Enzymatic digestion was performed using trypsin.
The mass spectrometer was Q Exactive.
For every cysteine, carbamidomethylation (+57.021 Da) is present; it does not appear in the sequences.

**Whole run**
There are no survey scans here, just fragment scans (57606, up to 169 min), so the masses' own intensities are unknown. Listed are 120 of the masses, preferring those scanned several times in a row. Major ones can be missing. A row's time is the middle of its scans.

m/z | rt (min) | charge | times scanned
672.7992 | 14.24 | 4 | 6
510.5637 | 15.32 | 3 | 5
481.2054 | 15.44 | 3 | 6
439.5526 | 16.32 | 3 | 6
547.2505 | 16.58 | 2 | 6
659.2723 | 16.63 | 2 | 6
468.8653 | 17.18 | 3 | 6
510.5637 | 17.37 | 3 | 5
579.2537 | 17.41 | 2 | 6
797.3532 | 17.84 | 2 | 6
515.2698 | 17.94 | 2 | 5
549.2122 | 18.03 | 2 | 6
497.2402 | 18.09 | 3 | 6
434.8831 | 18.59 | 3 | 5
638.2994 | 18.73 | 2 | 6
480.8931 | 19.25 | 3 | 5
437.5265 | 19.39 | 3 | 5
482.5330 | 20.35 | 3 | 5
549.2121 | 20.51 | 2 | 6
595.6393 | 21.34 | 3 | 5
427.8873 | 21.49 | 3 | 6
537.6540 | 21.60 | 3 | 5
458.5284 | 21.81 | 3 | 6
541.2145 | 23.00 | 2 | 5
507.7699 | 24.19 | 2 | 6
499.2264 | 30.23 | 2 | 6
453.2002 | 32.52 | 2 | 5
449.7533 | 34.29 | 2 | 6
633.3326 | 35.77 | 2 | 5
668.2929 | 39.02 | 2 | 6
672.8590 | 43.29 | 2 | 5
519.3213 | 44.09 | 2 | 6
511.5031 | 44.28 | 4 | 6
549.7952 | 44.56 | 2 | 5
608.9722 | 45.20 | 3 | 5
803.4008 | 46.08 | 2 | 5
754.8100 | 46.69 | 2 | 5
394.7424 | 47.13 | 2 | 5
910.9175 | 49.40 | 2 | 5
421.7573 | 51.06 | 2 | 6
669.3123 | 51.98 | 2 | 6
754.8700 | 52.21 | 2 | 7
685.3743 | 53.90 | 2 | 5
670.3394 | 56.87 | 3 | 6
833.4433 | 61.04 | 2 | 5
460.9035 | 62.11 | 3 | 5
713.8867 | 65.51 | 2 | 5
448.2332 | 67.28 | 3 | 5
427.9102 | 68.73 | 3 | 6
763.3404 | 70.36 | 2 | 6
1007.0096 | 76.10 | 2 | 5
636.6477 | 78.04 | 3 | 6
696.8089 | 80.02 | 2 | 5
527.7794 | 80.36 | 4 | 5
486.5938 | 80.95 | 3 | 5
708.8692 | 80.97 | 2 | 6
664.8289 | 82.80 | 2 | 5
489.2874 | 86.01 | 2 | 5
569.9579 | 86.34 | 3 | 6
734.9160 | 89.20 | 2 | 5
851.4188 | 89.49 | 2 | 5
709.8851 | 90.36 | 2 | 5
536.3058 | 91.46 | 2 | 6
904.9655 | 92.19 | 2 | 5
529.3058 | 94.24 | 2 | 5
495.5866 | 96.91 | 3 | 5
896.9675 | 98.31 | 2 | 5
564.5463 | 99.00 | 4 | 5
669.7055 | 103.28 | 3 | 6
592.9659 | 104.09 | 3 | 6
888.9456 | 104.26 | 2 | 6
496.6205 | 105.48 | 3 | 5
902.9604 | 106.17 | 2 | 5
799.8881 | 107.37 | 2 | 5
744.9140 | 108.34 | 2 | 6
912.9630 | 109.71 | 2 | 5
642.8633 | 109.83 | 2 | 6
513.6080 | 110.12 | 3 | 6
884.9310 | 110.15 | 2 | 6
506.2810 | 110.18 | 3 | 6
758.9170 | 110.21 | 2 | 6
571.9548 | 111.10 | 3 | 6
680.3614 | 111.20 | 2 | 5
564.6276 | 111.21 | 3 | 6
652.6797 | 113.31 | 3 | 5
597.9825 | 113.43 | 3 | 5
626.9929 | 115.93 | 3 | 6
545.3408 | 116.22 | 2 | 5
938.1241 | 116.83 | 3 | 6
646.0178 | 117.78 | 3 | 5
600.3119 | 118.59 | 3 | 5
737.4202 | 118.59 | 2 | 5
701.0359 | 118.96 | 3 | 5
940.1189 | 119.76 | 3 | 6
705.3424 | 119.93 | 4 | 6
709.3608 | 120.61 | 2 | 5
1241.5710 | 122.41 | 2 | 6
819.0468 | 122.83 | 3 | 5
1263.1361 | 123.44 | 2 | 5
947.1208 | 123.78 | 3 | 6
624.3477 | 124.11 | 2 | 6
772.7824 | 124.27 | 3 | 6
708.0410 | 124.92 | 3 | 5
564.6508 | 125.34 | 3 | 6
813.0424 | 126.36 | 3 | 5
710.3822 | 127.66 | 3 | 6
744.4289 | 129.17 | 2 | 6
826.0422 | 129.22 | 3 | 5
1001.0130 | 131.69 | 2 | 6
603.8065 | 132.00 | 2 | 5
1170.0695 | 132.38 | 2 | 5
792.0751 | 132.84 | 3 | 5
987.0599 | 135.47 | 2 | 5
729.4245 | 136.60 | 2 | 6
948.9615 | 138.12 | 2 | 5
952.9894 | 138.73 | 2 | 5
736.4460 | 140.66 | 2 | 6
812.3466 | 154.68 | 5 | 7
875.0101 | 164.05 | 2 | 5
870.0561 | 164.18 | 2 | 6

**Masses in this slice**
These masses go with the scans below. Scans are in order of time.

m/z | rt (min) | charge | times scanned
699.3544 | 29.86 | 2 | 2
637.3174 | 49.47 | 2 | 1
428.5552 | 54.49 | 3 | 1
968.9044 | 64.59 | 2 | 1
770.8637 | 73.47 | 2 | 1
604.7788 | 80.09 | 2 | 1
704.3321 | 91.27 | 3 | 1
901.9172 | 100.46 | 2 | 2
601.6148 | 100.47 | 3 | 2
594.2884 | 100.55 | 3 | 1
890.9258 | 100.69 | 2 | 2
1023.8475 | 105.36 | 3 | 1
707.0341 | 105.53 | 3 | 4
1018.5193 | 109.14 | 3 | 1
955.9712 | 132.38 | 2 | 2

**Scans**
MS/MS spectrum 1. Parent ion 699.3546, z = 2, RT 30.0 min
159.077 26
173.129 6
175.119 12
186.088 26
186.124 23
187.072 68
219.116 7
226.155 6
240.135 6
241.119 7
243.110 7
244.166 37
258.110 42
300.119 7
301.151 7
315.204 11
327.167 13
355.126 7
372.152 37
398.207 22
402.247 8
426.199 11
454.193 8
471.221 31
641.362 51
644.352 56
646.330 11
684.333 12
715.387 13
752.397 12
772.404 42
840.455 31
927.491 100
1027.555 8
Peaks accounted for:
244.166  y2 +PK
315.204  y3 +A
641.362  y7
840.455  y9 +AQ
927.491  y10 +S
187.072  b2 +DA
258.110  b3 +A
372.152  b4 +N
471.221  b5 +V
226.155  y2-H2O
752.397  y8-NH3
355.126  b4-NH3
454.193  b5-NH3
159.077  a2
186.088  internal-AN
240.135  internal-AAP
301.151  internal-NVS
327.167  internal-PSAA
398.207  internal-PSAAA
Top candidate: DAANVSAQPSAAAPK [very strong]

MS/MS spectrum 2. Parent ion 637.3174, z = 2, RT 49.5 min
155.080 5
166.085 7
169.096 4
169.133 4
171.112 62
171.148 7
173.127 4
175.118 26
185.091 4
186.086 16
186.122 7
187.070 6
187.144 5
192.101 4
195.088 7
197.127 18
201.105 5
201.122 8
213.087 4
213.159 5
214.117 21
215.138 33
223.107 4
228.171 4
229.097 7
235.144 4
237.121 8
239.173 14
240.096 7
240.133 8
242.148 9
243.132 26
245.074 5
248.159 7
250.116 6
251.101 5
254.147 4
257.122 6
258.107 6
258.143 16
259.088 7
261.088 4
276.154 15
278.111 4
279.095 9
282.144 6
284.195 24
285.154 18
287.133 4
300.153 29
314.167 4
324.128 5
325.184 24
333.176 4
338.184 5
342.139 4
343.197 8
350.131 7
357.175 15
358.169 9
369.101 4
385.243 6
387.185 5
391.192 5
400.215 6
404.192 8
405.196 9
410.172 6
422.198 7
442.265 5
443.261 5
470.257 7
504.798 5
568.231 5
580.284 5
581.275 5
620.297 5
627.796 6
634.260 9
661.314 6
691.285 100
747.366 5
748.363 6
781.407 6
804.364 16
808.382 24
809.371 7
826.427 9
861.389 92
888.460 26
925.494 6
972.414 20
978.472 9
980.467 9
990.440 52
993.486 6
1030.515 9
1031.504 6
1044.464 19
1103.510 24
Peaks accounted for:
276.154  y2 +EK
405.196  y3 +E
634.260  y6 +GGD
691.285  y7 +G
804.364  y8 +I
861.389  y9 +G
990.440  y10 +E
1103.510  y11 +I
171.112  b2 +AV
284.195  b3 +I
470.257  b5 +EG
258.143  y2-H2O
387.185  y3-H2O
422.198  y9-H2O++
972.414  y10-H2O
980.467  b11-H2O
442.265  a5
282.144  internal-IEG-H2O
285.154  internal-GIGG
300.153  internal-IEG
357.175  internal-EGIG
Top candidate: AVIEGIGGGDEEK [very strong]

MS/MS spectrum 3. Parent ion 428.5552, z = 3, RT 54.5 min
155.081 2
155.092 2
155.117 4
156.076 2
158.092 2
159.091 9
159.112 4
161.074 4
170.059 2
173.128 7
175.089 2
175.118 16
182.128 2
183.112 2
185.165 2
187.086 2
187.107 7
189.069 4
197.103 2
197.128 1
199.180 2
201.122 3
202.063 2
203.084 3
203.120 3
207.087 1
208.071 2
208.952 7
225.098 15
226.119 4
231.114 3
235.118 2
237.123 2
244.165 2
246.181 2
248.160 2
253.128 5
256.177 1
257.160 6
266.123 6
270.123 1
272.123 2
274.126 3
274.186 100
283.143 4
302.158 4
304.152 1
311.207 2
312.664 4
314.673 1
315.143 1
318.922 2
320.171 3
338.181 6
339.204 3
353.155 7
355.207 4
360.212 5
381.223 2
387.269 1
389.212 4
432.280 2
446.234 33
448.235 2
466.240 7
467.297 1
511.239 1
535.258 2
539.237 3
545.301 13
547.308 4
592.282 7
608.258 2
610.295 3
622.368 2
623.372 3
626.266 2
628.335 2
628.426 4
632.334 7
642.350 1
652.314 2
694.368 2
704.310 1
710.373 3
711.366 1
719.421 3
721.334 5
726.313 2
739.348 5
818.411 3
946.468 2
Peaks accounted for:
175.118  y1 +R
274.186  y2 +V
389.212  y3 +D
446.234  y4 +G
545.301  y5 +V
632.334  y6 +S
818.411  y7 +W
946.468  y8 +Q
201.122  b2 +LS
338.181  b3 +H
466.240  b4 +Q
652.314  b5 +W
739.348  b6 +S
158.092  y1-NH3
256.177  y2-H2O
257.160  y2-NH3
183.112  b2-H2O
320.171  b3-H2O
721.334  b6-H2O
173.128  a2
159.112  internal-SV-CO
187.107  internal-SV
197.103  internal-SH-CO
207.087  internal-SH-H2O
225.098  internal-SH
266.123  internal-HQ
272.123  internal-VGD
315.143  internal-QW
353.155  internal-SHQ
539.237  internal-SHQW
159.091  immonium W
Top candidate: LSHQWSVGDVR [very strong]

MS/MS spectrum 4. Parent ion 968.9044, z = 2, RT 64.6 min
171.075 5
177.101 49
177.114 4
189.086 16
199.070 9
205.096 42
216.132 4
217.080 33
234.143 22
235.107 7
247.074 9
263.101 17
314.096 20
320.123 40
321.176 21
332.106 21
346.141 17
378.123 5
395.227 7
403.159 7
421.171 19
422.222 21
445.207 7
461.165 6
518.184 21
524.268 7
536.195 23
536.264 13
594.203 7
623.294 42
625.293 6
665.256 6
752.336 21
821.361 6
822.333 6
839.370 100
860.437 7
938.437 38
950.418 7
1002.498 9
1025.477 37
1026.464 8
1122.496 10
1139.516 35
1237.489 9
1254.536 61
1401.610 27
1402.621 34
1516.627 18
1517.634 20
Peaks accounted for:
234.143  y2 +SK
321.176  y3 +S
422.222  y4 +T
536.264  y5 +N
623.294  y6 +S
752.336  y7 +E
839.370  y8 +S
938.437  y9 +V
1025.477  y10 +S
1139.516  y11 +N
1254.536  y12 +D
1401.610  y13 +F
1516.627  y14 +D
205.096  b2 +GF
320.123  b3 +D
421.171  b4 +T
536.195  b5 +D
216.132  y2-H2O
821.361  y8-H2O
822.333  y8-NH3
1122.496  y11-NH3
403.159  b4-H2O
518.184  b5-H2O
665.256  b6-H2O
177.101  a2
171.075  internal-TS-H2O
189.086  internal-TS
199.070  internal-DT-H2O
217.080  internal-DT
235.107  internal-FD-CO
263.101  internal-FD
314.096  internal-DTD-H2O
332.106  internal-DTD
1402.621  y13 isotope
1517.634  y14 isotope
Top candidate: GFDTDFDNSVSESNTSSK [very strong]

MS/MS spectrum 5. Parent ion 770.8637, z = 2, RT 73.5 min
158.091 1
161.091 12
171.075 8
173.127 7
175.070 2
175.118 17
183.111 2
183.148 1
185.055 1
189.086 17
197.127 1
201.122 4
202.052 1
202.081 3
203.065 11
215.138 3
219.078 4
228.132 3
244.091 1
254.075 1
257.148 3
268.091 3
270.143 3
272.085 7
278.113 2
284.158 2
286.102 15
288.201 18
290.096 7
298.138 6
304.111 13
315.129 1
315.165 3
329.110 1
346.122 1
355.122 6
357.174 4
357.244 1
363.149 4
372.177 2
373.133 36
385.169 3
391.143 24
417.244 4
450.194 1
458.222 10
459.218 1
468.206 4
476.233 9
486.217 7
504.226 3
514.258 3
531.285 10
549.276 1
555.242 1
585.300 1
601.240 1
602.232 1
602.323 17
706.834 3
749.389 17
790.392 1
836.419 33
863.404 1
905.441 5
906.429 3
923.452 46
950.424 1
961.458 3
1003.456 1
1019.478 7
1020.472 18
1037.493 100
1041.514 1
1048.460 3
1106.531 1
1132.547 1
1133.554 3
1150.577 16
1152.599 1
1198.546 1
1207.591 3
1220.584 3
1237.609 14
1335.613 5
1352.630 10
Peaks accounted for:
175.118  y1 +R
288.201  y2 +L
417.244  y3 +E
531.285  y4 +N
602.323  y5 +A
749.389  y6 +F
836.419  y7 +S
923.452  y8 +S
1037.493  y9 +N
1150.577  y10 +I
1237.609  y11 +S
1352.630  y12 +D
189.086  b2 +TS
304.111  b3 +D
391.143  b4 +S
504.226  b5 +I
158.091  y1-NH3
514.258  y4-NH3
585.300  y5-NH3
905.441  y8-H2O
906.429  y8-NH3
1019.478  y9-H2O
1020.472  y9-NH3
1133.554  y10-NH3
1220.584  y11-NH3
1335.613  y12-NH3
171.075  b2-H2O
286.102  b3-H2O
373.133  b4-H2O
486.217  b5-H2O
601.240  b6-NH3
161.091  a2
363.149  a4
476.233  a5
173.127  internal-SI-CO
175.070  internal-SS
183.111  internal-SI-H2O
185.055  internal-SD-H2O
201.122  internal-SI
202.081  internal-NS
203.065  internal-SD
228.132  internal-IN
244.091  internal-NE
272.085  internal-SDS-H2O
290.096  internal-SDS
315.129  internal-ANE
315.165  internal-SIN
357.174  internal-NEL
Top candidate: TSDSINSSFANELR [very strong]

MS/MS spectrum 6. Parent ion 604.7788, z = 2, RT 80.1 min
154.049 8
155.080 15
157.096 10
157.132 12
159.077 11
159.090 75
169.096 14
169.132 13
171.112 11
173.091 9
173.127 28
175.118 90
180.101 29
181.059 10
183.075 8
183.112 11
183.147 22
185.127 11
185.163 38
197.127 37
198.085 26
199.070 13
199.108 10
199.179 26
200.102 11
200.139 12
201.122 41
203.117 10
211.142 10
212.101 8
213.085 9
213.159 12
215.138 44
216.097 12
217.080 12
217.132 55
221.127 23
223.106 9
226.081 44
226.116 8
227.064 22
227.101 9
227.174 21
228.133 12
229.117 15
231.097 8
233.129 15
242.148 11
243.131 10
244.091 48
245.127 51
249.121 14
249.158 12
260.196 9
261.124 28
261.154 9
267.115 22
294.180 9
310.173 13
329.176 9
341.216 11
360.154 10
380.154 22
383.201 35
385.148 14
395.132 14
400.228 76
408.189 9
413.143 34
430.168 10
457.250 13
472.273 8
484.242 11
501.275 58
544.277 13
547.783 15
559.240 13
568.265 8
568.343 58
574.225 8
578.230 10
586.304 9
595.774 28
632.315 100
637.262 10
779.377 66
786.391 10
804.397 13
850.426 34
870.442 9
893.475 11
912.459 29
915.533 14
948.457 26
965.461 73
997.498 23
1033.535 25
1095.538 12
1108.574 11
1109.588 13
Peaks accounted for:
175.118  y1 +R
400.228  y3 +PQ
501.275  y4 +T
632.315  y5 +M
779.377  y6 +F
965.461  y7 +W
244.091  b2 +QD
430.168  b3 +W
383.201  y3-NH3
226.081  b2-H2O
227.064  b2-NH3
413.143  b3-NH3
216.097  a2
595.774  prec-H2O++
159.090  immonium W
Top candidate: QDWFMTPQR [very strong]

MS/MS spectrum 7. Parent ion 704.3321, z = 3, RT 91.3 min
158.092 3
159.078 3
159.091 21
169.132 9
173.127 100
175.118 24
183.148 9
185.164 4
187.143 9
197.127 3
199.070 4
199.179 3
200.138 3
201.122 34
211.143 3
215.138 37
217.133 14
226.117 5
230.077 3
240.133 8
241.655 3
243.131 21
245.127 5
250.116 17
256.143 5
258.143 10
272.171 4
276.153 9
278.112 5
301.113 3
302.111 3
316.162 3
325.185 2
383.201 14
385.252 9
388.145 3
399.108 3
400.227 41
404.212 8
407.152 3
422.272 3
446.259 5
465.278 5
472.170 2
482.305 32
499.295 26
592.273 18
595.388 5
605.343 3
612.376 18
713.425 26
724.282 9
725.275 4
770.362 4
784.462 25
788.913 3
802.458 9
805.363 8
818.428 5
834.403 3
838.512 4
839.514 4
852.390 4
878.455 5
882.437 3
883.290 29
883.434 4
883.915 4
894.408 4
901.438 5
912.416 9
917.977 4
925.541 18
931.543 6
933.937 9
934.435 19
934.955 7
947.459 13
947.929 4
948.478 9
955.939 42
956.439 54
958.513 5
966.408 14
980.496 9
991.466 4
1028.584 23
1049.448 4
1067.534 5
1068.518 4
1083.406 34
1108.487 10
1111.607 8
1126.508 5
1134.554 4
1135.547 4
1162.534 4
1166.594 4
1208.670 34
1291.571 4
Peaks accounted for:
175.118  y1 +R
400.227  y4 +PGA
499.295  y5 +V
612.376  y6 +I
713.425  y7 +T
784.462  y8 +A
931.543  y9 +F
1028.584  y10 +P
883.915  y17++
912.416  y18++ +G
955.939  y19++ +S
201.122  b2 +TV
1083.406  b11
158.092  y1-NH3
383.201  y4-NH3
173.127  a2
226.117  internal-PGA
316.162  internal-PFA
325.185  internal-VPGA
956.439  y19++ isotope
Top candidate: TVSGGNVCNGDPFATIVPGAR plus a sodium ion in place of a proton (+21.982 Da), site not determined [strong]

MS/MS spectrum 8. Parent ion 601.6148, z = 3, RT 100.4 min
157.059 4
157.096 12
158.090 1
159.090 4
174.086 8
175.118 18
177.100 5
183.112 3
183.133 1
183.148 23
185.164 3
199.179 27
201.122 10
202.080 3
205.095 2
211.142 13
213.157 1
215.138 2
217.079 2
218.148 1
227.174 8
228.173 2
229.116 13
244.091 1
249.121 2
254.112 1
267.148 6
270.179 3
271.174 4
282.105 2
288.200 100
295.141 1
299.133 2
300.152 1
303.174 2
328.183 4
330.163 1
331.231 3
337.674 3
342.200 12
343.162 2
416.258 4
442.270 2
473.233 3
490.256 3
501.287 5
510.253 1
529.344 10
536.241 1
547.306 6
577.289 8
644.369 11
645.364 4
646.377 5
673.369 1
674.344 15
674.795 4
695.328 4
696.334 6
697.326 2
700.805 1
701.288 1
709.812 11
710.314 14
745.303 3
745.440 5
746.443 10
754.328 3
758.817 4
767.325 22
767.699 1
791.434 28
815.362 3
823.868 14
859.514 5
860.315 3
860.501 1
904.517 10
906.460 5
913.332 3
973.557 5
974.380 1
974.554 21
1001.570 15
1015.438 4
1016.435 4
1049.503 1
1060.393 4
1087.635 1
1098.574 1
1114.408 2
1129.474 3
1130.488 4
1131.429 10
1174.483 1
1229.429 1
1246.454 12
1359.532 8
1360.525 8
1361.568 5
Peaks accounted for:
175.118  y1 +R
288.200  y2 +L
490.256  y4 +SD
577.289  y5 +S
674.344  y6 +P
337.674  y6++
1049.503  y9 +FNN
709.812  y12++ +AFE(na)
767.325  y13++ +D
823.868  y14++ +I
157.096  b2 +GV
270.179  b3 +I
754.328  b7
1015.438  b9 +FN
1129.474  b10 +N
158.090  y1-NH3
271.174  y2-NH3
473.233  y4-NH3
700.805  y12-H2O++
758.817  y13-NH3++
815.362  y14-NH3++
299.133  internal-NPS
300.152  internal-IDA
328.183  internal-VID
710.314  y12++ isotope
1016.435  b9 isotope
Top candidate: GVIDAFEFNNPSSDLR + a sodium ion in place of a proton (+21.982 Da) (site open) [strong]

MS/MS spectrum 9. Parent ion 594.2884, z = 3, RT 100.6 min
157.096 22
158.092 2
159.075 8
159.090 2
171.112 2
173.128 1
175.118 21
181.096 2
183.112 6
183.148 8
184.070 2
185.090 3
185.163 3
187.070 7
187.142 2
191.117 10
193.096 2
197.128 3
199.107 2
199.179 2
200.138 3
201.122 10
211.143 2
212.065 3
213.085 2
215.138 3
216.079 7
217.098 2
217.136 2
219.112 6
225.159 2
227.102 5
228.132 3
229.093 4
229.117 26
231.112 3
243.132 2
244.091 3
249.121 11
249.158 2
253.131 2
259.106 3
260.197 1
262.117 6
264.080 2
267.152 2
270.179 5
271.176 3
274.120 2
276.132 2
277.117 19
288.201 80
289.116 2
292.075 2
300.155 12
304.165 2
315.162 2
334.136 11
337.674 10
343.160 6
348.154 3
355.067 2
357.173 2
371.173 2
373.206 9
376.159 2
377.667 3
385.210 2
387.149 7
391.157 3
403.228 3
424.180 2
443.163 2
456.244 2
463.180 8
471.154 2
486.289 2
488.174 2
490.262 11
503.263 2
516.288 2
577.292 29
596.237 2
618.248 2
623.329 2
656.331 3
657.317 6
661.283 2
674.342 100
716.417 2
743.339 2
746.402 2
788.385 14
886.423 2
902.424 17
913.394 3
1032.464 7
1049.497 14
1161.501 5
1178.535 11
Against scan 8, the neutral mass is about 21.98 Da lighter. Shared peaks include scan 8's b3, y1, y2, y4, y5, y6, y6++ and y9.
Peaks accounted for:
175.118  y1 +R
288.201  y2 +L
403.228  y3 +D
490.262  y4 +S
577.292  y5 +S
674.342  y6 +P
337.674  y6++
788.385  y7 +N
902.424  y8 +N
1049.497  y9 +F
1178.535  y10 +E
157.096  b2 +GV
270.179  b3 +I
385.210  b4 +D
456.244  b5 +A
158.092  y1-NH3
271.176  y2-NH3
656.331  y6-H2O
657.317  y6-NH3
1032.464  y9-NH3
1161.501  y10-NH3
159.075  internal-DA-CO
185.090  internal-PS
187.070  internal-DA
191.117  internal-AF-CO
201.122  internal-ID-CO
219.112  internal-AF
229.093  internal-NN
229.117  internal-ID
249.121  internal-FE-CO
259.106  internal-FE-H2O
262.117  internal-FN
277.117  internal-FE
300.155  internal-IDA
334.136  internal-DAF
348.154  internal-AFE
376.159  internal-FNN
387.149  internal-PSSD
391.157  internal-EFN
463.180  internal-DAFE
Top candidate: GVIDAFEFNNPSSDLR [very strong]

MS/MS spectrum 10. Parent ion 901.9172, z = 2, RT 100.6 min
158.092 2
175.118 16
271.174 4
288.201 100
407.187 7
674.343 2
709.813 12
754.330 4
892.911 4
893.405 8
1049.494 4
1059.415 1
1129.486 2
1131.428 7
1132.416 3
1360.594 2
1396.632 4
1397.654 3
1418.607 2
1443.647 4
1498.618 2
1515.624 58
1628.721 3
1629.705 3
Peaks accounted for:
175.118  y1 +R
288.201  y2 +L
674.343  y6
1049.494  y9 +FNN
1396.632  y12 +AFE
407.187  b4
754.330  b7 +AFE
1129.486  b10 +FNN
1515.624  b14
1628.721  b15 +L
158.092  y1-NH3
271.174  y2-NH3
1629.705  y14-NH3
892.911  prec-H2O++
893.405  prec-NH3++
Top candidate: GVIDAFEFNNPSSDLR with a sodium ion in place of a proton (+21.982 Da); the site is not settled [weak]

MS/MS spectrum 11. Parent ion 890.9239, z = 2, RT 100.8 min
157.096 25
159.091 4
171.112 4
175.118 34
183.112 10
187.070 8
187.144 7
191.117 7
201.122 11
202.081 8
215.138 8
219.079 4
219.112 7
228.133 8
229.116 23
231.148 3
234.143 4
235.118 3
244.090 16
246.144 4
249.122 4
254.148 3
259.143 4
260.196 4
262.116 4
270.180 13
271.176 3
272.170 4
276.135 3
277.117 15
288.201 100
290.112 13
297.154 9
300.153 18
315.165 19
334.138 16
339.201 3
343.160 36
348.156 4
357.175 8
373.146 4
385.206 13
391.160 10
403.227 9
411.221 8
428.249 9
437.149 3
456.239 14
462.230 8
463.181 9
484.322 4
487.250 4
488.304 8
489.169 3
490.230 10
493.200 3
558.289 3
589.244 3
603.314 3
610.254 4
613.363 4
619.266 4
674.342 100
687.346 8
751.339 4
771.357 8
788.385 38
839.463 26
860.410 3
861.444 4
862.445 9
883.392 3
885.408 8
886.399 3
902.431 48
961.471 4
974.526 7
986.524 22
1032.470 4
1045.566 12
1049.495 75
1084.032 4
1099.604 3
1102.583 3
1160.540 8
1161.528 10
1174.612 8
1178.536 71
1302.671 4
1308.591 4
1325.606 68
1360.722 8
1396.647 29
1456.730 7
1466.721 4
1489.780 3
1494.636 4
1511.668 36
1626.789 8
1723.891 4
Same neutral mass as scan 9, at another charge and at about the same time. The peaks in common include that scan's y1, y2, y3, y6, y7, y8, y9 and y10.
Peaks accounted for:
175.118  y1 +R
288.201  y2 +L
403.227  y3 +D
674.342  y6 +PSS
788.385  y7 +N
902.431  y8 +N
1049.495  y9 +F
1178.536  y10 +E
1325.606  y11 +F
1396.647  y12 +A
1511.668  y13 +D
157.096  b2 +GV
270.180  b3 +I
385.206  b4 +D
456.239  b5 +A
603.314  b6 +F
271.176  y2-NH3
771.357  y7-NH3
885.408  y8-NH3
1032.470  y9-NH3
1494.636  y13-NH3
428.249  a5
187.070  internal-DA
191.117  internal-AF-CO
201.122  internal-ID-CO
219.112  internal-AF
229.116  internal-ID
249.122  internal-FE-CO
262.116  internal-FN
277.117  internal-FE
300.153  internal-IDA
334.138  internal-DAF
348.156  internal-AFE
373.146  internal-EFN-H2O
391.160  internal-EFN
463.181  internal-DAFE
Top candidate: GVIDAFEFNNPSSDLR [very strong]

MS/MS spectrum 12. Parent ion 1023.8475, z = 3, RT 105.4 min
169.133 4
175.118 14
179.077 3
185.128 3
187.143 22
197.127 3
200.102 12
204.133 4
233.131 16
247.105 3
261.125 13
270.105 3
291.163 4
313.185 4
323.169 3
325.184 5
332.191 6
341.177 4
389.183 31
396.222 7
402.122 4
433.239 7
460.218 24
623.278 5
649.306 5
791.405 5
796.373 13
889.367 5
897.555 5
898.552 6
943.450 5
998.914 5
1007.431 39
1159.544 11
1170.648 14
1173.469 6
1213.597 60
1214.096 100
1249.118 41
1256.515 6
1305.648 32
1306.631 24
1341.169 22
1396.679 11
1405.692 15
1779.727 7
Peaks accounted for:
175.118  y1 +R
897.555  y8
1170.648  y11 +GTD
1213.597  y23++
1249.118  y24++ +A
261.125  b2 +M(ox)L
389.183  b3 +Q
460.218  b4 +A
1305.648  b25++
1341.169  b26++ +A
1396.679  y27-NH3++
197.127  b2-CH4SO
325.184  b3-CH4SO
396.222  b4-CH4SO
1306.631  b12-NH3
233.131  a2
185.128  internal-AI
200.102  internal-QA
313.185  internal-LQA
1214.096  y23++ isotope
Top candidate: M(ox)LQAIAPSFNFSSSSISDGTDALRPATLR [strong]

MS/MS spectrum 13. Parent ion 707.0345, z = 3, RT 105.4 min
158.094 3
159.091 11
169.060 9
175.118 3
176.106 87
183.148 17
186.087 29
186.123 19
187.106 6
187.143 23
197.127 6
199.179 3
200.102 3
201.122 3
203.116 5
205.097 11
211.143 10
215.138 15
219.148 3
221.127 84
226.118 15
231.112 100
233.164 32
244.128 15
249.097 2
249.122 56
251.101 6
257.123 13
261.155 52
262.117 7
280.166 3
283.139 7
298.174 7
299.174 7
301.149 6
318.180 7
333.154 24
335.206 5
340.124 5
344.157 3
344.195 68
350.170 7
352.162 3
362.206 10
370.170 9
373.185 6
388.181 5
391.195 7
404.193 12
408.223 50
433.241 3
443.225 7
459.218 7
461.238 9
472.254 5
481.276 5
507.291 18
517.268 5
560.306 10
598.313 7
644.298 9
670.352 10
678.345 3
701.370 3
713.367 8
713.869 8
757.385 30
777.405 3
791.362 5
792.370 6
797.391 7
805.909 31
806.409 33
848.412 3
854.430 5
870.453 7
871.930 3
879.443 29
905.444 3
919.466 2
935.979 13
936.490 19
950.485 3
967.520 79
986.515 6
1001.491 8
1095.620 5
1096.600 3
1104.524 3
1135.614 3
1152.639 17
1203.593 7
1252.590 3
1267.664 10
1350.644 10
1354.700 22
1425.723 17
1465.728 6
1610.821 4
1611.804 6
Peaks accounted for:
261.155  y2 +NK
408.223  y3 +F
507.291  y4 +V
670.352  y5 +Y
757.385  y6 +S
967.520  y8 +PI
1095.620  y9 +K
1152.639  y10 +G
1267.664  y11 +D
1354.700  y12 +S
1425.723  y13 +A
713.367  y13++
777.405  y14++ +Q
1610.821  y15 +G
805.909  y15++
879.443  y16++ +F
935.979  y17++ +L
986.515  y18++ +T
249.122  b2 +FT
362.206  b3 +L
244.128  y2-NH3
391.195  y3-NH3
950.485  y8-NH3
1135.614  y10-NH3
797.391  y15-NH3++
231.112  b2-H2O
344.195  b3-H2O
221.127  a2
183.148  internal-PI-CO
186.087  internal-GQ
186.123  internal-GK
187.143  internal-TL-CO
197.127  internal-TL-H2O
200.102  internal-QA
201.122  internal-IS
205.097  internal-FG
211.143  internal-PI
215.138  internal-TL
251.101  internal-SY
257.123  internal-GQA
262.117  internal-FN
280.166  internal-PIS-H2O
298.174  internal-PIS
301.149  internal-DGK
318.180  internal-LFG
333.154  internal-FGQ
344.157  internal-GQAS
350.170  internal-SYV
388.181  internal-SDGK
404.193  internal-FGQA
461.238  internal-PISY
560.306  internal-PISYV
713.869  y13++ isotope
806.409  y15++ isotope
Top candidate: FTLFGQASDGKPISYVFNK [very strong]

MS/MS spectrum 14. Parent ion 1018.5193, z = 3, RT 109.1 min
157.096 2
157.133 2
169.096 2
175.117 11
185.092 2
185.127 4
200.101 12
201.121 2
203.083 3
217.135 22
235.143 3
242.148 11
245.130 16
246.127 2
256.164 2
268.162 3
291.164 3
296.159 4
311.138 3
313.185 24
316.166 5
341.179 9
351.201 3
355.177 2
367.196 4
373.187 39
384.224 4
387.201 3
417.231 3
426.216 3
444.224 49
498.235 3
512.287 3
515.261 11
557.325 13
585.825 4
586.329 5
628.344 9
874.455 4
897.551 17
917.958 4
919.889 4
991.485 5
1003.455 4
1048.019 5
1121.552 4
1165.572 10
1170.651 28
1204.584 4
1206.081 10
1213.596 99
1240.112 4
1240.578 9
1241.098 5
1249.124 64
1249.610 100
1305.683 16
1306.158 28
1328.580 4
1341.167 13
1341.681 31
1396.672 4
Relative to scan 12, the neutral mass is about 15.98 Da lighter. Shared peaks include scan 12's y1, y8, y11, y23++ and y24++. Moved by the same mass: scan 12's b4 to 444.224.
Peaks accounted for:
175.117  y1 +R
897.551  y8
557.325  y10++ +TD
1170.651  y11 +G
585.825  y11++
1048.019  y20++
1121.552  y21++ +F
1213.596  y23++ +PS
1249.124  y24++ +A
1341.167  y26++ +AI
245.130  b2 +ML
373.187  b3 +Q
444.224  b4 +A
628.344  b6 +IA
1204.584  y23-H2O++
1396.672  y27-NH3++
355.177  b3-H2O
426.216  b4-H2O
1240.578  b24-NH3++
217.135  a2
157.096  internal-PS-CO
157.133  internal-AI-CO
169.096  internal-AP
185.092  internal-PS
185.127  internal-AI
200.101  internal-QA
201.121  internal-SI
242.148  internal-LQ
256.164  internal-AIA
313.185  internal-LQA
586.329  y11++ isotope
Top candidate: MLQAIAPSFNFSSSSISDGTDALRPATLR [strong]

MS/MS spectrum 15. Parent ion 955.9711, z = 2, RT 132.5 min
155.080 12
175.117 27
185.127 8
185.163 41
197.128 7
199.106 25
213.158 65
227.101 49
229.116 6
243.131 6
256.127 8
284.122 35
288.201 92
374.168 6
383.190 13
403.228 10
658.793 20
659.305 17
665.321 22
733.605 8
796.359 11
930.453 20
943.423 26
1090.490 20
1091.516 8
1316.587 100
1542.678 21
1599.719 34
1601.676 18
Peaks accounted for:
175.117  y1 +R
288.201  y2 +I
403.228  y3 +D
665.321  y5 +FD
796.359  y6 +M
943.423  y7 +F
1090.490  y8 +F
1316.587  y10 +PE
658.793  y10++
1542.678  y12 +PE
1599.719  y13 +G
213.158  b2 +VL
185.163  a2
155.080  internal-GP
199.106  internal-PE-CO
227.101  internal-PE
229.116  internal-DI
284.122  internal-GPE
374.168  internal-PEF
383.190  internal-VGPE
Top candidate: VLVGPEPEFFMFDDIR [very strong]

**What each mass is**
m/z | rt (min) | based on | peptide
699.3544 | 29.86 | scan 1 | DAANVSAQPSAAAPK
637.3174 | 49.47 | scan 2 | AVIEGIGGGDEEK
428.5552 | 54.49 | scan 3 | LSHQWSVGDVR
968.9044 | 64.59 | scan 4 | GFDTDFDNSVSESNTSSK
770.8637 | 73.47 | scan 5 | TSDSINSSFANELR
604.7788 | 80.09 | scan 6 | QDWFMTPQR
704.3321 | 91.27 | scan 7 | TVSGGNVCNGDPFATIVPGAR with a sodium ion in place of a proton (+21.982 Da); the site is not settled
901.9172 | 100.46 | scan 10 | GVIDAFEFNNPSSDLR and a sodium ion in place of a proton (+21.982 Da), position not fixed by the fragments (only a guess)
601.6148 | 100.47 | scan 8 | GVIDAFEFNNPSSDLR with a sodium ion in place of a proton (+21.982 Da); the site is not settled
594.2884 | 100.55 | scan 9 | GVIDAFEFNNPSSDLR
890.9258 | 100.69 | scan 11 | GVIDAFEFNNPSSDLR
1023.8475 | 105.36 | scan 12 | M(ox)LQAIAPSFNFSSSSISDGTDALRPATLR
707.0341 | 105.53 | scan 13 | FTLFGQASDGKPISYVFNK
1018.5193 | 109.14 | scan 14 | MLQAIAPSFNFSSSSISDGTDALRPATLR
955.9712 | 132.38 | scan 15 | VLVGPEPEFFMFDDIR